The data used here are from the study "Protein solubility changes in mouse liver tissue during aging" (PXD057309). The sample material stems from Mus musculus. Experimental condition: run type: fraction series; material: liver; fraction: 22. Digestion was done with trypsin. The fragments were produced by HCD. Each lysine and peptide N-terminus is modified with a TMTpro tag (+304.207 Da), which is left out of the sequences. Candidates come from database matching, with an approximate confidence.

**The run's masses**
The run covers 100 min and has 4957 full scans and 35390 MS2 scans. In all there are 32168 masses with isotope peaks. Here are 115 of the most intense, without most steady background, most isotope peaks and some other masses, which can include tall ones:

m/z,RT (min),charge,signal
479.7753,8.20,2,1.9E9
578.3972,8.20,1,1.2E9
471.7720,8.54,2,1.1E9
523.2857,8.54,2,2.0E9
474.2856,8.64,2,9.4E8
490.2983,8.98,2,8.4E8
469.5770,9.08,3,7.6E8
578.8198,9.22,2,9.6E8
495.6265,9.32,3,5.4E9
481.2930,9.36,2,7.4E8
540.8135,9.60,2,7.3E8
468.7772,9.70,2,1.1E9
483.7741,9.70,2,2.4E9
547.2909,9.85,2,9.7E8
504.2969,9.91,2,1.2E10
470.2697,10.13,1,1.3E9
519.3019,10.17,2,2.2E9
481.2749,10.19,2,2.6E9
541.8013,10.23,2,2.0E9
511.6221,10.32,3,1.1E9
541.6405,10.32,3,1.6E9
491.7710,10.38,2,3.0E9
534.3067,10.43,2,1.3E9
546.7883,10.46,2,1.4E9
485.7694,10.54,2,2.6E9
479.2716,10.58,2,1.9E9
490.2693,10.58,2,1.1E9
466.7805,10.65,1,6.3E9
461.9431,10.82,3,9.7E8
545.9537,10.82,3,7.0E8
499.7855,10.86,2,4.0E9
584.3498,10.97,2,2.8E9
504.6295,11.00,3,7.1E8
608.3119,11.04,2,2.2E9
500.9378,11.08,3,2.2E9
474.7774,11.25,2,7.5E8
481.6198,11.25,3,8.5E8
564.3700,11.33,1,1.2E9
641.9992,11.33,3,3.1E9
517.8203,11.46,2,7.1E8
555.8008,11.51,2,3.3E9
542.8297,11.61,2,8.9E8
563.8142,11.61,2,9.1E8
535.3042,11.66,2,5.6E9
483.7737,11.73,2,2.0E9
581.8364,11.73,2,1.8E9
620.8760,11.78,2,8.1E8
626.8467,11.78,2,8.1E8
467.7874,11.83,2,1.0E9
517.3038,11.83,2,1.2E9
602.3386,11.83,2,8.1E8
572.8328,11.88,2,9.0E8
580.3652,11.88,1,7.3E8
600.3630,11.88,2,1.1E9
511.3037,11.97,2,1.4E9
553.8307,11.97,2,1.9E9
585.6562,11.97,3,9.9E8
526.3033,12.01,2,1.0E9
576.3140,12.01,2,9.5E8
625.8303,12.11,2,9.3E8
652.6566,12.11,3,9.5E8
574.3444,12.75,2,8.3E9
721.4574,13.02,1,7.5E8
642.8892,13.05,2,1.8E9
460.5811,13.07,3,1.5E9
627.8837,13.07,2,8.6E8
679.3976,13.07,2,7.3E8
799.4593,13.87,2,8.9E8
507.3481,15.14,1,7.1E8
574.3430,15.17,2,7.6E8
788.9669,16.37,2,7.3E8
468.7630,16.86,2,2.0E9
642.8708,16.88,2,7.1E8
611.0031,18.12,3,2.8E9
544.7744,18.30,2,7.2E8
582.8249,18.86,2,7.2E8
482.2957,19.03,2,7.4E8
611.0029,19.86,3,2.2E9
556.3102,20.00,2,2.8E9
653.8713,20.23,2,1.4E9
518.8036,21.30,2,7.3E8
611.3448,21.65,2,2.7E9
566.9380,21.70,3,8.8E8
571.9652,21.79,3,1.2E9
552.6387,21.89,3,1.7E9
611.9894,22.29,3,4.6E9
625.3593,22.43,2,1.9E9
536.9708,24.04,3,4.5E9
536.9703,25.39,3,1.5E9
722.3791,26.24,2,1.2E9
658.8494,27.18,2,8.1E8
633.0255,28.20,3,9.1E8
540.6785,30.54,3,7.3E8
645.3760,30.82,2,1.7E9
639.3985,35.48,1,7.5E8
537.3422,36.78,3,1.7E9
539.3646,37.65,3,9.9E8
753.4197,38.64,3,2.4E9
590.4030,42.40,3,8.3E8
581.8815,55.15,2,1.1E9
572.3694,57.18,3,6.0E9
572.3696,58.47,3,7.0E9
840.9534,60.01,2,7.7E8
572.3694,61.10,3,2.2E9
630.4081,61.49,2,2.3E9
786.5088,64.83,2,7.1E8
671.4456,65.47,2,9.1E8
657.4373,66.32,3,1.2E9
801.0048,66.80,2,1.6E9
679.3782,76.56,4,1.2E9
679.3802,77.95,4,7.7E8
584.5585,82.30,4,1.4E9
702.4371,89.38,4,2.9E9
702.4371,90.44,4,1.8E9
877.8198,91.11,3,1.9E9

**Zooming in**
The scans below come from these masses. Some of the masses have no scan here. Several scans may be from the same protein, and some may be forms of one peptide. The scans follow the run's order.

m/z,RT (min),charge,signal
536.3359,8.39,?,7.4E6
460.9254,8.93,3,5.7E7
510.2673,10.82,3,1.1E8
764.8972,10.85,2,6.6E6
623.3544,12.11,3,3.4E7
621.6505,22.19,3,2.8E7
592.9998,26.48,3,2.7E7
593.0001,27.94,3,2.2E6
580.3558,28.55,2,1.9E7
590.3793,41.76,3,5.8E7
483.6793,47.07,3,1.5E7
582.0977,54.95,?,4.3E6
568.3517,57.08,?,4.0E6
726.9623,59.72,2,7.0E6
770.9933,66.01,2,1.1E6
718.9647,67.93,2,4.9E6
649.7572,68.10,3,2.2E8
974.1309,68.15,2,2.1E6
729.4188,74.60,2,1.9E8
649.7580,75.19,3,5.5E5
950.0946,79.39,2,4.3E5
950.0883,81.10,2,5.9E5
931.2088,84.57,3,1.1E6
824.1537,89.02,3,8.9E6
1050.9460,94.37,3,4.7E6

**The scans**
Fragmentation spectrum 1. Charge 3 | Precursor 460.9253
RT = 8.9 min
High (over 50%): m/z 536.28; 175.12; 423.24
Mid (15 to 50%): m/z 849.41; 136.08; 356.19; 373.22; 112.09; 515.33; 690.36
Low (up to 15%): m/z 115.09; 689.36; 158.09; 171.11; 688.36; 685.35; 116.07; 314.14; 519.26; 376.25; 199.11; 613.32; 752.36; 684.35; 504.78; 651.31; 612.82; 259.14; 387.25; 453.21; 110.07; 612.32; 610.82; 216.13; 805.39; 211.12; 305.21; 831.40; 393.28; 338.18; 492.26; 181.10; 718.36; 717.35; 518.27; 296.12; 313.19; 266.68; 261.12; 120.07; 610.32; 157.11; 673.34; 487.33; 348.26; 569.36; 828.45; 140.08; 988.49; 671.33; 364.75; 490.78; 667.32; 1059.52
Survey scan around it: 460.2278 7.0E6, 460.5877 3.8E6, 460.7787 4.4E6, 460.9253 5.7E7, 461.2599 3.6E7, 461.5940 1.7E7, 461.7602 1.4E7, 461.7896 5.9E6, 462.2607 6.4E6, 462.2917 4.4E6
Fragment ions: y1 +R (175.12); y3 +PT (373.22); y4 +Y (536.28); y5 +D (651.31); y6 +T (752.36); y7 +P (849.41); b1 +A (376.25); b2++ +R (266.68); b5++ +PTD (423.24); b6++ +Y (504.78); y1-H2O (157.11); y1-NH3 (158.09); y2-NH3 (259.14); y3-NH3 (356.19); y4-H2O (518.27); y4-NH3 (519.26); y7-H2O (831.40); y8-NH3 (988.49); b2-NH3 (515.33); b5-NH3 (828.45); a1 (348.26); internal PT-CO (171.11); internal PT-H2O (181.10); internal PT (199.11); internal YP (261.12); internal PTD-H2O (296.12); internal PTD (314.14); immonium R-NH3 (112.09); immonium Y (136.08); whole tag (305.21)
Peptide: ARPTDYPTR [secure]

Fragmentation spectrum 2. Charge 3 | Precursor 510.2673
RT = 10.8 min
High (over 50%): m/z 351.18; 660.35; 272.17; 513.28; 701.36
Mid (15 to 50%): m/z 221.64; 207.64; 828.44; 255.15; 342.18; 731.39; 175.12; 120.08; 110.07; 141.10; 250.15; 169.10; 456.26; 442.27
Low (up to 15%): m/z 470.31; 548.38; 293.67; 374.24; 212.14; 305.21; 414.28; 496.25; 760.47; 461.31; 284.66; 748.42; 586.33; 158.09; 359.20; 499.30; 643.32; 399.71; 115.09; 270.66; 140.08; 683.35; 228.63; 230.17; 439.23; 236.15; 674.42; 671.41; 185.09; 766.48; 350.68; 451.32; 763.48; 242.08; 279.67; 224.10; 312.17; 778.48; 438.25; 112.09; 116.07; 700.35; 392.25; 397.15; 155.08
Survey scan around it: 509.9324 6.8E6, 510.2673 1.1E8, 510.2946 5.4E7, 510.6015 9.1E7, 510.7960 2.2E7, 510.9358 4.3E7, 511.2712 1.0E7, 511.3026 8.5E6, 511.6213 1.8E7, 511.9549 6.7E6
Fragment ions: y1 +R (175.12); y2 +P (272.17); y3 +S (359.20); y4 +P (456.26); y4++ (228.63); y5 +G (513.28); y6 +F (660.35); y7 +A (731.39); y8 +P (828.44); b1 +H (442.27); b1++ (221.64); b2 +G (499.30); b2++ (250.15); b3 +S (586.33); b3++ (293.67); b4 +D (701.36); b4++ (351.18); b5++ +P (399.71); y1-NH3 (158.09); y2-NH3 (255.15); y3-NH3 (342.18); y4-H2O (438.25); y4-NH3 (439.23); y5-NH3 (496.25); y6-NH3 (643.32); b3-H2O++ (284.66); b4-H2O (683.35); a1 (414.28); internal PA-CO (141.10); internal GP (155.08); internal PA (169.10); internal PS (185.09); immonium H (110.07); immonium R-NH3 (112.09); immonium F (120.08); whole tag (305.21)
Peptide: HGSDPAFGPSPR [secure]

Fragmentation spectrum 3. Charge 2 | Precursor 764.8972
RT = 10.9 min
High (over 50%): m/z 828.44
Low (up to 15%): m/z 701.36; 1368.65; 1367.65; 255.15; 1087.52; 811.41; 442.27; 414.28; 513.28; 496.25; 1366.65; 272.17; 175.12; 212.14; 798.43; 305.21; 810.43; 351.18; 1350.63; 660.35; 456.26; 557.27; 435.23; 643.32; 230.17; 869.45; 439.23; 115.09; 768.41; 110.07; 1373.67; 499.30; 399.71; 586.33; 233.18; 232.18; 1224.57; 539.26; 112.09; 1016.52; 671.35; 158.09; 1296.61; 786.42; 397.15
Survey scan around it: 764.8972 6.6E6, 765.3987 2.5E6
The same neutral mass as scan 2, in a different charge state and at about the same time. The peaks in common include that scan's b3, b4, y1, y2, y4, y5, y6 and y8.
Fragment ions: y1 +R (175.12); y2 +P (272.17); y4 +PS (456.26); y5 +G (513.28); y6 +F (660.35); y8 +PA (828.44); y11 +GSD (1087.52); b1 +H (442.27); b2 +G (499.30); b3 +S (586.33); b4 +D (701.36); b6 +PA (869.45); b6++ (435.23); b7 +F (1016.52); y1-NH3 (158.09); y2-NH3 (255.15); y4-NH3 (439.23); y5-NH3 (496.25); y6-NH3 (643.32); y8-H2O (810.43); y8-NH3 (811.41); a1 (414.28); internal PAFGPS (557.27); immonium H (110.07); immonium R-NH3 (112.09); whole tag (305.21)
Peptide: HGSDPAFGPSPR [secure]

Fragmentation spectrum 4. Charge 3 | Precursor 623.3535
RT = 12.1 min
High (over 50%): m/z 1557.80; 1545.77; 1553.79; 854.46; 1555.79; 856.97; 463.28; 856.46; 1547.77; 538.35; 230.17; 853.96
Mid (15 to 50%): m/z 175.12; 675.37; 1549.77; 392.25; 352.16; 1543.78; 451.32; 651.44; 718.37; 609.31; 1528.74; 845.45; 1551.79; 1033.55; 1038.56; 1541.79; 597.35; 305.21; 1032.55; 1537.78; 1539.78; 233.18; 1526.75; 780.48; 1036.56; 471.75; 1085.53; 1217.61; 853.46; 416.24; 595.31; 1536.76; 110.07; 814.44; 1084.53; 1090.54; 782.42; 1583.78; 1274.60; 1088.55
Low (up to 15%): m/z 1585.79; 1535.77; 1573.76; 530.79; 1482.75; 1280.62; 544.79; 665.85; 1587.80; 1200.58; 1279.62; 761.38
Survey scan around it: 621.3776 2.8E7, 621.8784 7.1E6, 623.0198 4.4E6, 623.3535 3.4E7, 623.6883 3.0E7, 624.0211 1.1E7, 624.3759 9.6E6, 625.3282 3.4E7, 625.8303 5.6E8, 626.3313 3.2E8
Fragment ions: y1 +K (451.32); y2 +S (538.35); y3 +I (651.44); y4 +E (780.48); y7++ +RQE (597.35); b1 +S (392.25); b2 +A (463.28); b4 +PD (675.37); b5++ +R (416.24); b7++ +QE (544.79); b8 +E (1217.61); b8++ (609.31); b9++ +I (665.85); b5-NH3 (814.44); b6-NH3++ (471.75); b8-NH3 (1200.58); whole tag (305.21)
Peptide: SAPDRQEEISK [secure]

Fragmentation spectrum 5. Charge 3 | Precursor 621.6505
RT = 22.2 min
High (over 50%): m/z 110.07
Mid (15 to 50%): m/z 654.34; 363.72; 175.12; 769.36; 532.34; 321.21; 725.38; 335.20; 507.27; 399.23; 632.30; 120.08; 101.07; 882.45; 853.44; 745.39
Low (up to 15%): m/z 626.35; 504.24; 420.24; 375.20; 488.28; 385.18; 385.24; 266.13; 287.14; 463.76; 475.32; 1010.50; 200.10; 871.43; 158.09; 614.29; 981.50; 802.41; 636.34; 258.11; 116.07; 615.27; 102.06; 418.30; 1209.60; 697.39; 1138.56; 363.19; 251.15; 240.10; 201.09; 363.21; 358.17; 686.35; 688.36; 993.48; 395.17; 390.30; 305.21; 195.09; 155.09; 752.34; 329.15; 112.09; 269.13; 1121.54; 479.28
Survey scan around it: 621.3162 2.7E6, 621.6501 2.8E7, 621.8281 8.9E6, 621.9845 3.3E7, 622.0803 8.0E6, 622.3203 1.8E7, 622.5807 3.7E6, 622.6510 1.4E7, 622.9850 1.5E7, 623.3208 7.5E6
Fragment ions: y1 +R (175.12); y3 +AE (375.20); y4 +E (504.24); y5 +Q (632.30); y6 +H (769.36); y6++ (385.18); y7 +L (882.45); y8 +Q (1010.50); y9 +Q (1138.56); y10 +A (1209.60); b1 +D (420.24); b2 +S (507.27); b3 +F (654.34); b4 +A (725.38); b5 +Q (853.44); b6 +Q (981.50); y1-NH3 (158.09); y2-NH3 (287.14); y3-NH3 (358.17); y5-H2O (614.29); y5-NH3 (615.27); y6-NH3 (752.34); y8-NH3 (993.48); y9-NH3 (1121.54); b3-H2O (636.34); a2 (479.28); a3 (626.35); a4 (697.39); internal AQ (200.10); internal EA (201.09); internal QE-H2O (240.10); internal LH (251.15); internal QE (258.11); internal HQ (266.13); internal QEA (329.15); internal HQE (395.17); immonium Q (101.07); immonium E (102.06); immonium H (110.07); immonium R-NH3 (112.09); immonium F (120.08); whole tag (305.21)
Peptide: DSFAQQLHQEAER [secure]

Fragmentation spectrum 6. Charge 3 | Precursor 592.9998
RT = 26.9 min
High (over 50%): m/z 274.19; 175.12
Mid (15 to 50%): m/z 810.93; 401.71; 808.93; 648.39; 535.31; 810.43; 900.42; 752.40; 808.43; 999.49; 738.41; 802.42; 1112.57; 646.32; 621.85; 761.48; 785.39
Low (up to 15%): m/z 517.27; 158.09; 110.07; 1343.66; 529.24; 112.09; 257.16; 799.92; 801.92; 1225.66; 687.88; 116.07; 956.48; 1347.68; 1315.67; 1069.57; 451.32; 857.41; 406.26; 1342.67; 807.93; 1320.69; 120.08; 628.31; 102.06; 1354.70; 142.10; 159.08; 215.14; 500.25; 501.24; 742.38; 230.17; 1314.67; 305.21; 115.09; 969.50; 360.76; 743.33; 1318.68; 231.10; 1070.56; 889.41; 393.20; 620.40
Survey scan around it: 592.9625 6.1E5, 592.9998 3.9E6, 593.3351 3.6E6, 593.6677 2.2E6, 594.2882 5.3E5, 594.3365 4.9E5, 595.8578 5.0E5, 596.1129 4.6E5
Fragment ions: y1 +R (175.12); y2 +V (274.19); y4 +NE (517.27); y5 +E (646.32); y6 +R (802.42); y6++ (401.71); y10++ (621.85); b1 +T (406.26); b2 +E (535.31); b3 +L (648.39); b4 +L (761.48); b9++ (687.88); b10++ +E (752.40); y1-NH3 (158.09); y2-NH3 (257.16); y4-NH3 (500.25); y5-H2O (628.31); y6-NH3 (785.39); y6-NH3++ (393.20); y7-NH3 (900.42); y8-NH3 (999.49); y9-NH3 (1112.57); y10-NH3 (1225.66); y11-NH3 (1354.70); a3 (620.40); internal RENE (529.24); immonium E (102.06); immonium R-NH3 (112.09); whole tag (305.21)
Peptide: TELLVDRENEVR [secure]

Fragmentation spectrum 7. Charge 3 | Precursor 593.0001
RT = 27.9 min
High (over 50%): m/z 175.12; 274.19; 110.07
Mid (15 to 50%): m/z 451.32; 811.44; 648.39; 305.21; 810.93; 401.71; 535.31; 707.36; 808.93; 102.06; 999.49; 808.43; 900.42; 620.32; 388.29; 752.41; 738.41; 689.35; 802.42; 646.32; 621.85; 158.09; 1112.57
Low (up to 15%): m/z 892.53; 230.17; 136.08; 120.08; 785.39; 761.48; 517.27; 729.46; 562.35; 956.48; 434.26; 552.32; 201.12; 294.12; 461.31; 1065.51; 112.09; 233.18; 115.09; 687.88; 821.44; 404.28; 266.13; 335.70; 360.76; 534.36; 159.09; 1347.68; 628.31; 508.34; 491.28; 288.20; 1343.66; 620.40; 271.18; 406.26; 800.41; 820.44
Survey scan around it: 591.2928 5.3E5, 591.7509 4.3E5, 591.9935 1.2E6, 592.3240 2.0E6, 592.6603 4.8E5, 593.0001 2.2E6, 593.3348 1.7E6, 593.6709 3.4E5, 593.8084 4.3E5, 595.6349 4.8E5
The same precursor as scan 6. Recurring here: scan 6's b10++, y1, y2, y4, y5, y6, y6++ and y10++.
Fragment ions: y1 +R (175.12); y2 +V (274.19); y4 +NE (517.27); y5 +E (646.32); y6 +R (802.42); y6++ (401.71); y10++ (621.85); b1 +T (406.26); b2 +E (535.31); b3 +L (648.39); b4 +L (761.48); b9++ (687.88); b10++ +E (752.41); y1-NH3 (158.09); y5-H2O (628.31); y6-NH3 (785.39); y7-NH3 (900.42); y8-NH3 (999.49); y9-NH3 (1112.57); a3 (620.40); immonium E (102.06); immonium R-NH3 (112.09); whole tag (305.21)
Peptide: TELLVDRENEVR [secure]

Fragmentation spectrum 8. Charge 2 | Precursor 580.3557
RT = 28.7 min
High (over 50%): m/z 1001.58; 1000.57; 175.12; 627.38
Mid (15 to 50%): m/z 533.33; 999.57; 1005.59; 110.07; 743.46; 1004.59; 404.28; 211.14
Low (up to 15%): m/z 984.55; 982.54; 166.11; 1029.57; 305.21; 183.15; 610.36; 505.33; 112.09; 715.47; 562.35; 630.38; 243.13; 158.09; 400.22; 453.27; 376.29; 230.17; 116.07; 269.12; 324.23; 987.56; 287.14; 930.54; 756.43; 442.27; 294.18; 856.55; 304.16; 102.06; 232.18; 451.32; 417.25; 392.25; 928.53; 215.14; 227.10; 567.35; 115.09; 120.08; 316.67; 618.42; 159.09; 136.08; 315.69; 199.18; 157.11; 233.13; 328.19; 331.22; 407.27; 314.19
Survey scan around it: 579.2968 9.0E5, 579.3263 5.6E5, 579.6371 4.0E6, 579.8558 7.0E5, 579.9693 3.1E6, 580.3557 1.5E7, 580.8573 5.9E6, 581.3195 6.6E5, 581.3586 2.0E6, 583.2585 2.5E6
Fragment ions: y1 +R (175.12); y2 +E (304.16); y3 +I (417.25); y5 +PI (627.38); y5++ (314.19); y6 +E (756.43); b1 +V (404.28); b2 +E (533.33); b3 +P (630.38); b4 +I (743.46); b5 +I (856.55); y1-H2O (157.11); y1-NH3 (158.09); y2-NH3 (287.14); y3-NH3 (400.22); y5-NH3 (610.36); a1 (376.29); a2 (505.33); a4 (715.47); internal PII (324.23); internal EPII (453.27); immonium E (102.06); immonium R-NH3 (112.09); whole tag (305.21)
Peptide: VEPIIER [secure]

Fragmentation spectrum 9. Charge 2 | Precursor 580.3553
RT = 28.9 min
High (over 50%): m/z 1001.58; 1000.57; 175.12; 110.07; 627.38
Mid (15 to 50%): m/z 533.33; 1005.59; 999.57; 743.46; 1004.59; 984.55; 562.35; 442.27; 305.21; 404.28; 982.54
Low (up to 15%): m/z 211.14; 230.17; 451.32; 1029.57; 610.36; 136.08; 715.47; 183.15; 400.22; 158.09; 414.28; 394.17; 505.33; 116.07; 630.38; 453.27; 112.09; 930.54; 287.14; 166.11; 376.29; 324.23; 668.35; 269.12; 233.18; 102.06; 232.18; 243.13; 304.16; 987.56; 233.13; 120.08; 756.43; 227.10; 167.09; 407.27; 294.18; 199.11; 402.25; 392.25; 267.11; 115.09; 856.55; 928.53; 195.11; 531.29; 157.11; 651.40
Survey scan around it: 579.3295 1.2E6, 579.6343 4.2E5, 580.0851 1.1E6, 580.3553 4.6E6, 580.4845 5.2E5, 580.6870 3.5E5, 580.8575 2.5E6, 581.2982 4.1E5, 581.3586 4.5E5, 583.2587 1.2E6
The same precursor as scan 8 and at about the same time. The peaks in common include that scan's b2, b3, b4, b5, y1, y2, y5 and y6.
Fragment ions: y1 +R (175.12); y2 +E (304.16); y5 +PII (627.38); y6 +E (756.43); b1 +V (404.28); b2 +E (533.33); b3 +P (630.38); b4 +I (743.46); b5 +I (856.55); y1-H2O (157.11); y1-NH3 (158.09); y2-NH3 (287.14); y3-NH3 (400.22); y5-NH3 (610.36); a1 (376.29); a2 (505.33); a4 (715.47); internal PII (324.23); internal EPII (453.27); immonium E (102.06); immonium R-NH3 (112.09); whole tag (305.21)
Peptide: VEPIIER [secure]

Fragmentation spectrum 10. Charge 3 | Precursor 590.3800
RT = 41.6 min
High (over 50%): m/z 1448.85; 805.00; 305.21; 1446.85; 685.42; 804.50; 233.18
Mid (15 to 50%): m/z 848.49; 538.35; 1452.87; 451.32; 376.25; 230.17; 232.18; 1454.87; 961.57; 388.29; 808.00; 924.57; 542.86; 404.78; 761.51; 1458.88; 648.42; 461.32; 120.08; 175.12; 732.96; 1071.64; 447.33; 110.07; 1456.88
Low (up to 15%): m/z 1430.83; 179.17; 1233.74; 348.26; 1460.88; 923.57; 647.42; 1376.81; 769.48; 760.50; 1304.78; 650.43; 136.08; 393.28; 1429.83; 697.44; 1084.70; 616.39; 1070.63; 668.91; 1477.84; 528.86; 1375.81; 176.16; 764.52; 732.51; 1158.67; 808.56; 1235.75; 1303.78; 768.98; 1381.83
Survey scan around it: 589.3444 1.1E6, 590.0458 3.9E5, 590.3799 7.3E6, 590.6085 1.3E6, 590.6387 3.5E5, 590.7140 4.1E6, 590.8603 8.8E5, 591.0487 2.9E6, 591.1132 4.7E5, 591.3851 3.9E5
Fragment ions: y1 +K (451.32); y2 +S (538.35); y3 +F (685.42); y4 +Y (848.49); y5 +L (961.57); y6++ +K (697.44); b1 +A (376.25); b2 +K (808.56); b2++ (404.78); b3++ +L (461.32); b4 +Y (1084.70); b4++ (542.86); b5++ +F (616.39); a1 (348.26); immonium F (120.08); immonium Y (136.08); whole tag (305.21)
Peptide: AKLYFSK [secure]

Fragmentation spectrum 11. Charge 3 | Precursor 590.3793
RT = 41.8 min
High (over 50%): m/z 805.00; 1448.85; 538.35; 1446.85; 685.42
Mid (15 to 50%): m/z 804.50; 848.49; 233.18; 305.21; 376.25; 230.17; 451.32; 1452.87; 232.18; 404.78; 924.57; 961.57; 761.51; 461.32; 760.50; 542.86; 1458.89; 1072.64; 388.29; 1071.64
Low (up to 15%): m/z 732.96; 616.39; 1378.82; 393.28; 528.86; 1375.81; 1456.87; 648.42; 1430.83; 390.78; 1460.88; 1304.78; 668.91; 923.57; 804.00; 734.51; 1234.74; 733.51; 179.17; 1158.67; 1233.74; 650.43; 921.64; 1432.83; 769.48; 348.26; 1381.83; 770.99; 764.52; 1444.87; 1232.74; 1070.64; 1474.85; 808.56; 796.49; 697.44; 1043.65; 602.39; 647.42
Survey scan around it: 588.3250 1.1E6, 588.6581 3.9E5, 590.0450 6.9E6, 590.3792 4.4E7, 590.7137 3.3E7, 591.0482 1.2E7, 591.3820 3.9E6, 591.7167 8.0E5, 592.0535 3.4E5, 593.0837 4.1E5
Same precursor as scan 10 and at about the same time. Shared peaks include that scan's b4++, b5++, y1, y2, y3, y4, y5 and y6++.
Fragment ions: y1 +K (451.32); y2 +S (538.35); y3 +F (685.42); y4 +Y (848.49); y5 +L (961.57); y6++ +K (697.44); b1 +A (376.25); b2 +K (808.56); b2++ (404.78); b3 +L (921.64); b3++ (461.32); b4++ +Y (542.86); b5++ +F (616.39); a1 (348.26); whole tag (305.21)
Peptide: AKLYFSK [secure]

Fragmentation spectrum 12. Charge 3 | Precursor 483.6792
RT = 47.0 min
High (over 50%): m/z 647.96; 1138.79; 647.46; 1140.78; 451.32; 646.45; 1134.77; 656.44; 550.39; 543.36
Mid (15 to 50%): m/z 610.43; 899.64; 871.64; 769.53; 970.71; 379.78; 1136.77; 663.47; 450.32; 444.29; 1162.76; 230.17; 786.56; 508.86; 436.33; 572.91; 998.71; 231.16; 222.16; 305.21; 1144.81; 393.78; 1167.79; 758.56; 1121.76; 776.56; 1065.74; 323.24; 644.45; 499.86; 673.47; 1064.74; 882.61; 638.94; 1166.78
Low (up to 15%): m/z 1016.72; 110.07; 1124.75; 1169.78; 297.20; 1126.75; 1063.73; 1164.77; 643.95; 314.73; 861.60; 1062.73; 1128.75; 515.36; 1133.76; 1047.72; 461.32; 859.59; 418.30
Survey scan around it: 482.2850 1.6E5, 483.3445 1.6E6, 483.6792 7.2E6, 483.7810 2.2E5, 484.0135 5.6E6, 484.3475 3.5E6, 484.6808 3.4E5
Fragment ions: y1 +K (451.32); y2 +V (550.39); y3 +L (663.47); y4 +L (776.56); b1 +R (461.32); b1++ (231.16); b3 +VI (673.47); b4 +L (786.56); b4++ (393.78); b5 +L (899.64); b5++ (450.32); b6 +V (998.71); b6++ (499.86); y3-NH3 (646.45); b2-NH3 (543.36); b3-NH3 (656.44); b4-NH3 (769.53); b5-NH3 (882.61); a4 (758.56); a5 (871.64); a6 (970.71); whole tag (305.21)
Peptide: RVILLVK [secure]

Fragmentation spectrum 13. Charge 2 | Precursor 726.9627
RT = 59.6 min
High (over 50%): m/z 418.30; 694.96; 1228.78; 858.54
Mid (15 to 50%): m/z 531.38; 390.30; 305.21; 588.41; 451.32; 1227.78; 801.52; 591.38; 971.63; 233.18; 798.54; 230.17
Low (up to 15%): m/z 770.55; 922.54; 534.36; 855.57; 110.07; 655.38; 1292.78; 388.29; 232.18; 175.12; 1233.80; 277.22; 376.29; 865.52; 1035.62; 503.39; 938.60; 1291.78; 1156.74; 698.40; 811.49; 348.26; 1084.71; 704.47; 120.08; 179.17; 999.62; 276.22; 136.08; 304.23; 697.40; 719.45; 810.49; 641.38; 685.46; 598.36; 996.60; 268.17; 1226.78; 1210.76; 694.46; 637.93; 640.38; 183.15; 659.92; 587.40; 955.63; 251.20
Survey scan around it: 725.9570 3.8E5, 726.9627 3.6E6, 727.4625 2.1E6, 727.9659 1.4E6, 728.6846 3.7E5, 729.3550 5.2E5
Fragment ions: y1 +K (451.32); y2 +M[Oxidation] (598.36); y3 +G (655.38); y5 +PL (865.52); y6 +G (922.54); y7 +L (1035.62); b1 +L (418.30); b2 +L (531.38); b3 +G (588.41); b4 +P (685.46); b5 +L (798.54); b6 +G (855.57); y2-CH4SO (534.36); y3-CH4SO (591.38); y4-CH4SO (704.47); y5-CH4SO (801.52); y6-CH4SO (858.54); y7-CH4SO (971.63); b7-CH4SO (938.60); a1 (390.30); a2 (503.39); a5 (770.55); precursor-CH4SO++ (694.96); internal LGP (268.17); whole tag (305.21)
Peptide: LLGPLGM[Oxidation]K [secure]

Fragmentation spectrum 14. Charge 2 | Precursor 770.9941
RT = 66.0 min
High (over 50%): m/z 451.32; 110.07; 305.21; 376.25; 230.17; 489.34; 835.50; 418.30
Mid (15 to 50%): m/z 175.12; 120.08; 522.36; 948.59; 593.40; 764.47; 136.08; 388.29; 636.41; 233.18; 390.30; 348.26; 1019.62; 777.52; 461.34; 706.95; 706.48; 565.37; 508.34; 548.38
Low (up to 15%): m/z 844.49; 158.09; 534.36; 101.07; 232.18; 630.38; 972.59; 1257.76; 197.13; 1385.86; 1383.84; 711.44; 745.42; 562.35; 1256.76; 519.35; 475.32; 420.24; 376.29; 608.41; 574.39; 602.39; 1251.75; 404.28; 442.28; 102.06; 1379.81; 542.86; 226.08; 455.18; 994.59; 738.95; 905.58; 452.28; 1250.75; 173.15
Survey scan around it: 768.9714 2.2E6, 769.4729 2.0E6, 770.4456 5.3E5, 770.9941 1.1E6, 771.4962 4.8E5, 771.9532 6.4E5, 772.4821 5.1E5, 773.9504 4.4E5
Fragment ions: y1 +K (451.32); y2 +A (522.36); y3 +A (593.40); y4 +I (706.48); y5 +A (777.52); y6 +Q (905.58); b1 +A (376.25); b2 +I (489.34); b3 +F (636.41); b4 +Q (764.47); b5 +A (835.50); b6 +I (948.59); b7 +A (1019.62); a1 (348.26); a2 (461.34); a3 (608.41); immonium Q (101.07); immonium F (120.08); whole tag (305.21)
Peptide: AIFQAIAAK [secure]

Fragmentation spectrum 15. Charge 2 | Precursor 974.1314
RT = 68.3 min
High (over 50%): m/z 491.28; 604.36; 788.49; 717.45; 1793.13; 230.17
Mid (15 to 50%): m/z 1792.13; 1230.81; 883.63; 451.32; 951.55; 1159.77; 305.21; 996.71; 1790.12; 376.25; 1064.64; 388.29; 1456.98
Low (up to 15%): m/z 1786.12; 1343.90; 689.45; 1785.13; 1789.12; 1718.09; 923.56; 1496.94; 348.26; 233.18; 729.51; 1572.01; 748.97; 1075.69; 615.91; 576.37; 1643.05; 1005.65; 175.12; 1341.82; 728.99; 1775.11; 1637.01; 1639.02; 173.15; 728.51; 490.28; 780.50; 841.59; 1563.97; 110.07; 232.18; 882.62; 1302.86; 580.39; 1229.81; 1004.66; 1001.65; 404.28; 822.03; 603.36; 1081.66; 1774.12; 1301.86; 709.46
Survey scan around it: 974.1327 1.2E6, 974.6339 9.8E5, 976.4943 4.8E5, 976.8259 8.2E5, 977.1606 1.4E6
Fragment ions: y1 +K (451.32); y2 +K (883.63); y3 +L (996.71); y4 +Y (1159.77); y4++ (580.39); y5 +A (1230.81); y5++ (615.91); y6 +I (1343.90); y7 +L (1456.98); y7++ (728.99); y8 +D (1572.01); b1 +A (376.25); b2 +D (491.28); b3 +L (604.36); b4 +I (717.45); b5 +A (788.49); b6 +Y (951.55); b7 +L (1064.64); b8 +K (1496.94); b8++ (748.97); a1 (348.26); a3 (576.37); a4 (689.45); a6 (923.56); internal YLK (709.46); internal AYLK (780.50); whole tag (305.21)
Peptide: ADLIAYLKK [secure]

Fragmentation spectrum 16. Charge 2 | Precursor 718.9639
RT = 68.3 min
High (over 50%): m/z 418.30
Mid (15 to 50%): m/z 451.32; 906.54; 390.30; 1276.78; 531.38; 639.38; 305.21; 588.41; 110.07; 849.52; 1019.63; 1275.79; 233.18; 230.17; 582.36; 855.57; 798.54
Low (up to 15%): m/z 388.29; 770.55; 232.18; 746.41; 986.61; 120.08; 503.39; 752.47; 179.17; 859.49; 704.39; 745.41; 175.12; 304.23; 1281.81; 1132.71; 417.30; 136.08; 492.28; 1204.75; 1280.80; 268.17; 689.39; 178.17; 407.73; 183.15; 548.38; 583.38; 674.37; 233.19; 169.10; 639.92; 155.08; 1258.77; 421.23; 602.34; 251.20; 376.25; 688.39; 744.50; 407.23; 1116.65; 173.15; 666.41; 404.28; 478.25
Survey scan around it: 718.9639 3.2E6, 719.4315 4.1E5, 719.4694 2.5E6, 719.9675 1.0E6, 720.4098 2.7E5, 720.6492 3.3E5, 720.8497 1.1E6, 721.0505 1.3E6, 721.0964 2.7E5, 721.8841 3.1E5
Against scan 13, the neutral mass is about 16.00 Da lighter. Recurring here: scan 13's b1, b2, b3, b5, b6 and y1. Moved by the same mass: scan 13's y2 to 582.36, y3 to 639.38, y5 to 849.52, y6 to 906.54, y7 to 1019.63.
Fragment ions: y1 +K (451.32); y2 +M (582.36); y3 +G (639.38); y4 +L (752.47); y5 +P (849.52); y6 +G (906.54); y7 +L (1019.63); b1 +L (418.30); b2 +L (531.38); b3 +G (588.41); b5 +PL (798.54); b6 +G (855.57); b7 +M (986.61); a1 (390.30); a2 (503.39); a5 (770.55); internal GP (155.08); internal LGP (268.17); whole tag (305.21)
Peptide: LLGPLGMK [secure]

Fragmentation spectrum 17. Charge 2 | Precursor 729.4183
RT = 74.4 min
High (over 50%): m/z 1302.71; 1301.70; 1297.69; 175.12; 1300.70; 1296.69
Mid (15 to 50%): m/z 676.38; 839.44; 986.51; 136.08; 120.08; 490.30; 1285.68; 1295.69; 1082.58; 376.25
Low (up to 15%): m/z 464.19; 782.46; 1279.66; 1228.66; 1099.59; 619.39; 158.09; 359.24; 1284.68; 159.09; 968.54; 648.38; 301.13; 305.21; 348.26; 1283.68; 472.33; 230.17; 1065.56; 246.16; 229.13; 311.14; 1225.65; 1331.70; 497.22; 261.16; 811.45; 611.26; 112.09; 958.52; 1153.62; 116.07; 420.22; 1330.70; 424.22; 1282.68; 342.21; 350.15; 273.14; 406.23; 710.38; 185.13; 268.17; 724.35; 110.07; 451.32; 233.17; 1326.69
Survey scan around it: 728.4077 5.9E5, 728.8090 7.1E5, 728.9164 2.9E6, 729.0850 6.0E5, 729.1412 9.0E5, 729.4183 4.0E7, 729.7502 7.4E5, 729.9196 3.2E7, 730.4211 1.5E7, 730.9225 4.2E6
Fragment ions: y1 +R (175.12); y2 +A (246.16); y3 +L (359.24); y4 +L (472.33); y5 +F (619.39); y6 +Y (782.46); y7 +W (968.54); y8 +N (1082.58); b1 +A (376.25); b2 +N (490.30); b3 +W (676.38); b4 +Y (839.44); b5 +F (986.51); b6 +L (1099.59); y1-NH3 (158.09); y2-NH3 (229.13); y3-NH3 (342.21); y8-NH3 (1065.56); a1 (348.26); a3 (648.38); a4 (811.45); a5 (958.52); internal LA (185.13); internal FL-CO (233.17); internal FL (261.16); internal NW-CO (273.14); internal NW (301.13); internal YF (311.14); internal WY (350.15); internal YFL (424.22); internal NWY (464.19); internal WYF (497.22); internal NWYF (611.26); immonium R-NH3 (112.09); immonium F (120.08); immonium Y (136.08); immonium W (159.09); whole tag (305.21)
Peptide: ANWYFLLAR [secure]

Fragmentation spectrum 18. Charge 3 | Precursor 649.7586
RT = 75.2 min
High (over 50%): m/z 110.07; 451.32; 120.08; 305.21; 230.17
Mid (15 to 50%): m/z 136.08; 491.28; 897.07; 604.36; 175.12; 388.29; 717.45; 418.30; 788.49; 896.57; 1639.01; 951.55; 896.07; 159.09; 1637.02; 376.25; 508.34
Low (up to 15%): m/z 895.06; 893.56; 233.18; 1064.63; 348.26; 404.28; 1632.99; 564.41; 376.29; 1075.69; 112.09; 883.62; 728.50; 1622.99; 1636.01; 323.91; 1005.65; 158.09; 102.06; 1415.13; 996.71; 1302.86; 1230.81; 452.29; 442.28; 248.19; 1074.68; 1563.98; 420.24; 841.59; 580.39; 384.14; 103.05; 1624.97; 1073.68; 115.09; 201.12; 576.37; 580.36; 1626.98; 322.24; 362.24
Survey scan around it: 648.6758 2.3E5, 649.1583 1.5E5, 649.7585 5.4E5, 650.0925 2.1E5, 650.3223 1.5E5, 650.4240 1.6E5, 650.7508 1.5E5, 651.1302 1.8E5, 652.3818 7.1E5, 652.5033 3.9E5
Same neutral mass as scan 15, at another charge, but 7 min later. Recurring here: scan 15's b5, b6, b7, y1, y2, y3, y4++ and y5.
Fragment ions: y1 +K (451.32); y2 +K (883.62); y3 +L (996.71); y4++ +Y (580.39); y5 +A (1230.81); b1 +A (376.25); b2 +D (491.28); b3 +L (604.36); b4 +I (717.45); b5 +A (788.49); b6 +Y (951.55); b7 +L (1064.63); a1 (348.26); a3 (576.37); immonium Y (136.08); whole tag (305.21)
Peptide: ADLIAYLKK [secure]

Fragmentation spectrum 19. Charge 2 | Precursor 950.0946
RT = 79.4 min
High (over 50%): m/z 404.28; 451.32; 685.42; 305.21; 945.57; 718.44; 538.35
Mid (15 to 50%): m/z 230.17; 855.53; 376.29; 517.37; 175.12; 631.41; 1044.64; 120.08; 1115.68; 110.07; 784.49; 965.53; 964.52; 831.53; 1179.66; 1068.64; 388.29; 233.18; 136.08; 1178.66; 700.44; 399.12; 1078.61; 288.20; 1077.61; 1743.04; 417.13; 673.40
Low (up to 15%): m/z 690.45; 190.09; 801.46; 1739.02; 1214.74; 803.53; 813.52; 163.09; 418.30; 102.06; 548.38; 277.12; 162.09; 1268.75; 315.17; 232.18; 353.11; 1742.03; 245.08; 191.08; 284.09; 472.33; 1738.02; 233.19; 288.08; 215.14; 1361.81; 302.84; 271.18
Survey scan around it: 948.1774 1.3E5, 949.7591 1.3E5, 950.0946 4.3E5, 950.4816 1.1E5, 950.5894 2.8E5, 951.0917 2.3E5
Fragment ions: y1 +K (451.32); y2 +S (538.35); y3 +F (685.42); y4 +V (784.49); y5 +A (855.53); y7 +NV (1068.64); y9 +SI (1268.75); b1 +V (404.28); b2 +L (517.37); b3 +N (631.41); b4 +S (718.44); b5 +I (831.53); b6 +N (945.57); b7 +V (1044.64); b8 +A (1115.68); b9 +V (1214.74); b10 +F (1361.81); b4-H2O (700.44); b5-H2O (813.52); a1 (376.29); a4 (690.45); a5 (803.53); internal LNS (315.17); immonium F (120.08); whole tag (305.21)
Peptide: VLNSINVAVFSK [probable]

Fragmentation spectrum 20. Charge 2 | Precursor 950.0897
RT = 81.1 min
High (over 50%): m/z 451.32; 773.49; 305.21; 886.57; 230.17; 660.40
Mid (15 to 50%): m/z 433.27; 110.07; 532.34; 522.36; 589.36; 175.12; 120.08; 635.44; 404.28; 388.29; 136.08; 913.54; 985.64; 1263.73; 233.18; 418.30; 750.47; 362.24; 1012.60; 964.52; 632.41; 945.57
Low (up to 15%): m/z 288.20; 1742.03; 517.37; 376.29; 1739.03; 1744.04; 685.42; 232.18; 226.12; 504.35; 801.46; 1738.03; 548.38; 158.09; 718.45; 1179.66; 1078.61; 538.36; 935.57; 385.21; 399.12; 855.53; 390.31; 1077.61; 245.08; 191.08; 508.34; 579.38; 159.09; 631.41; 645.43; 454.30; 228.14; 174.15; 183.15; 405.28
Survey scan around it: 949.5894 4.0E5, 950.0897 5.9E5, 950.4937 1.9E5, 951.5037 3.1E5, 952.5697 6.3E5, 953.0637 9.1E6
The same precursor as scan 19, but 2 min later. The peaks in common include that scan's b2, b3, b4, b6, y1, y2, y3 and y5.
Fragment ions: y1 +K (451.32); y2 +S (538.36); y3 +F (685.42); y5 +AV (855.53); b1 +V (404.28); b2 +L (517.37); b3 +N (631.41); b4 +S (718.45); b6 +IN (945.57); a1 (376.29); immonium F (120.08); whole tag (305.21)
Peptide: VLNSINVAVFSK [probable]
Probable second peptide in the scan: GAVGALLVYDIAK, charge 2, m/z 949.58; its peaks: b2 (433.27); y2 (522.36); b3 (532.34); b4 (589.36); y3 (635.44); b5 (660.40); y4 (750.47); b6 (773.49); b7 (886.57); y5 (913.54); b8 (985.64); y6 (1012.60); b10 (1263.73)

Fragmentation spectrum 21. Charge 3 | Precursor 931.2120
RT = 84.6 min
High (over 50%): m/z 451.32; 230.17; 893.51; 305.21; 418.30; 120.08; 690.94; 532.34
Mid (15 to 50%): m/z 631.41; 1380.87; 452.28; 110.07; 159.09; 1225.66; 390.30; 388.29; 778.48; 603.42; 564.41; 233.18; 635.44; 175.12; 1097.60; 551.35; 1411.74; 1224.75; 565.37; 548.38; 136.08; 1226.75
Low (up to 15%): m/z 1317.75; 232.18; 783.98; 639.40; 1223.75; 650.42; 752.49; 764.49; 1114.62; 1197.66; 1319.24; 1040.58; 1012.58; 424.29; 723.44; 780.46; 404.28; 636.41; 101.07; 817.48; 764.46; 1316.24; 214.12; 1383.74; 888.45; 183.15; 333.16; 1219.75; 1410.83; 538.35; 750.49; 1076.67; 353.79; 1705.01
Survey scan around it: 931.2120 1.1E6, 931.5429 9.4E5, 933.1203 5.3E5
Fragment ions: y1 +K (451.32); y2 +L (564.41); y3 +A (635.44); y4 +E (764.49); y7 +PSK (1380.87); y7++ (690.94); y8++ +W (783.98); b1 +I (418.30); b2 +N (532.34); b3 +V (631.41); b4 +F (778.48); b5 +D (893.51); b6 +F (1040.58); b7 +G (1097.60); b8 +Q (1225.66); b9 +W (1411.74); a1 (390.30); a3 (603.42); a4 (750.49); a6 (1012.58); a8 (1197.66); a9 (1383.74); internal NV (214.12); internal FGQ (333.16); internal PSKEA (817.48); immonium Q (101.07); immonium F (120.08); immonium W (159.09); whole tag (305.21)
Peptide: INVFDFGQWPSKEALK [secure]

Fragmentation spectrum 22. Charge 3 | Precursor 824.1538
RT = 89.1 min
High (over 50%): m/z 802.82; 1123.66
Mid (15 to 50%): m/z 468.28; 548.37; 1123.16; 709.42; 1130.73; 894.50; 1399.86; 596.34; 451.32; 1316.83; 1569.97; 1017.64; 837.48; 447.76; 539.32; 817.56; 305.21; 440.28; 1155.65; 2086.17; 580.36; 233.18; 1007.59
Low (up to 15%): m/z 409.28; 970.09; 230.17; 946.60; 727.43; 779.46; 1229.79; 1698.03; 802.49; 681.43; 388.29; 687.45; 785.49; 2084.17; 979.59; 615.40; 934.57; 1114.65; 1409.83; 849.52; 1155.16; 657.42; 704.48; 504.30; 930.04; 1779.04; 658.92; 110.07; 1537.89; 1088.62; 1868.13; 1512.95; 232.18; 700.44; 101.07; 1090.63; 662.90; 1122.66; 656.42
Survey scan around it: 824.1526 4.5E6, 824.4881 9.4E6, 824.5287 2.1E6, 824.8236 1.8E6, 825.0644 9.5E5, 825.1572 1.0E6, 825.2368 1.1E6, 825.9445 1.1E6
Fragment ions: y1 +K (451.32); y2 +P (548.37); y3 +R (704.48); y4 +I (817.56); y4++ (409.28); y5 +E (946.60); y6 +A (1017.64); y7 +L (1130.73); y8 +V (1229.79); y8++ (615.40); y9 +S (1316.83); y9++ (658.92); b1 +Y (468.28); b2 +A (539.32); b3 +G (596.34); b4 +L (709.42); b5 +Q (837.48); b6 +G (894.50); b7 +L (1007.59); y3-NH3 (687.45); y10-CH4SO (1399.86); y11-CH4SO (1512.95); y12-CH4SO (1569.97); y13-CH4SO (1698.03); y15-CH4SO (1868.13); b8-CH4SO (1090.63); a1 (440.28); a4 (681.43); a7 (979.59); precursor-CH4SO+++ (802.82); immonium Q (101.07); whole tag (305.21)
Peptide: YAGLQGLM[Oxidation]SVLAEIRPK [secure]

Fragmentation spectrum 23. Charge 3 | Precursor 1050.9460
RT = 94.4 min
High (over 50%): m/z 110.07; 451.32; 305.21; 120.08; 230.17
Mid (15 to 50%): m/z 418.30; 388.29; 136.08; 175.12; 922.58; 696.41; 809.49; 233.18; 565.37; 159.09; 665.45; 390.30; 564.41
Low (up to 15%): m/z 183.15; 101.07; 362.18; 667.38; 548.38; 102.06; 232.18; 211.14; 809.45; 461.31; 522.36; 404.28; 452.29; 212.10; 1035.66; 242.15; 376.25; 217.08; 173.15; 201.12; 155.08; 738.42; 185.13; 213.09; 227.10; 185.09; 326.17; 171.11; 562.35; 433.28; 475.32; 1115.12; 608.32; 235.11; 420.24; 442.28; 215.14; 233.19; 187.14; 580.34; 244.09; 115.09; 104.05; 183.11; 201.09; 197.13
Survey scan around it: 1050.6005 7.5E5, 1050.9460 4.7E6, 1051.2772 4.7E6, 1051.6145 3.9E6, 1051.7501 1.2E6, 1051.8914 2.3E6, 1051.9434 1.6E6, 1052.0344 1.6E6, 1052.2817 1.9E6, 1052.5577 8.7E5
Fragment ions: y1 +K (451.32); y2 +L (564.41); y3 +T (665.45); b1 +L (418.30); b2 +F (565.37); b3 +M (696.41); b4 +L (809.49); b5 +L (922.58); b6 +L (1035.66); b13++ (1115.12); a1 (390.30); immonium Q (101.07); immonium E (102.06); immonium M (104.05); immonium F (120.08); whole tag (305.21)
Peptide: LFMLLLEKEEQMDGTVTLK [secure]

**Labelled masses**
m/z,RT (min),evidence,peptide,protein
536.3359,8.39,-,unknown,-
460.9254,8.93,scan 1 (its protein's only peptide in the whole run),ARPTDYPTR,Chkb (rests on one peptide)
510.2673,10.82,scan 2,HGSDPAFGPSPR,Fam83h
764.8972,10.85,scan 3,HGSDPAFGPSPR,Fam83h
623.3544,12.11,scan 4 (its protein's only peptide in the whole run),SAPDRQEEISK,Ago2 (rests on one peptide)
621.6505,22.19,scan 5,DSFAQQLHQEAER,Fam83h
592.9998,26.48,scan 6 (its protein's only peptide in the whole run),TELLVDRENEVR,Etnk2 (rests on one peptide)
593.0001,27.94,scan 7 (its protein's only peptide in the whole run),TELLVDRENEVR,Etnk2 (rests on one peptide)
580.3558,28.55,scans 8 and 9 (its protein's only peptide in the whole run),VEPIIER,Moxd1 (rests on one peptide)
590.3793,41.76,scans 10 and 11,AKLYFSK,Agl
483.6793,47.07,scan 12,RVILLVK,Pgd
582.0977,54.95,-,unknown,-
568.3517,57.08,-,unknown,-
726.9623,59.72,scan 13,LLGPLGM[Oxidation]K,Agl
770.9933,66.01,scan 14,AIFQAIAAK,Pgd
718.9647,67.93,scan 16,LLGPLGMK,Agl
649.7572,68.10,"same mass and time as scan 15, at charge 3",ADLIAYLKK,Cycs
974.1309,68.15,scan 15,ADLIAYLKK,Cycs
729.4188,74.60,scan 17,ANWYFLLAR,Acadm
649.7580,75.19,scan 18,ADLIAYLKK,Cycs
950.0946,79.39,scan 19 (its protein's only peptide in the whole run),VLNSINVAVFSK,Afm (rests on one peptide)
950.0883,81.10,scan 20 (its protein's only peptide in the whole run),VLNSINVAVFSK,Afm (rests on one peptide)
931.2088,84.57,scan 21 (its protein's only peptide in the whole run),INVFDFGQWPSKEALK,Znfx1 (rests on one peptide)
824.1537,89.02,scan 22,YAGLQGLM[Oxidation]SVLAEIRPK,Agl
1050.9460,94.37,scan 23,LFMLLLEKEEQMDGTVTLK,Ddb1

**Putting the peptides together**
- Scans 2, 3 and 5: 2 peptides of Protein FAM83H (Fam83h, Q148V8). These scans cover residues 520-531 and 788-800 of its 1209 residues.
- Scans 10, 11, 13, 16 and 22: 3 peptides of Glycogen debranching enzyme (Agl, F8VPN4). These scans cover residues 933-949, 1408-1415 and 1461-1467 of its 1532 residues.
- Scans 12 and 14: 2 peptides of 6-phosphogluconate dehydrogenase, decarboxylating (Pgd, Q9DCD0). These scans cover residues 70-76 and 155-163 of its 483 residues.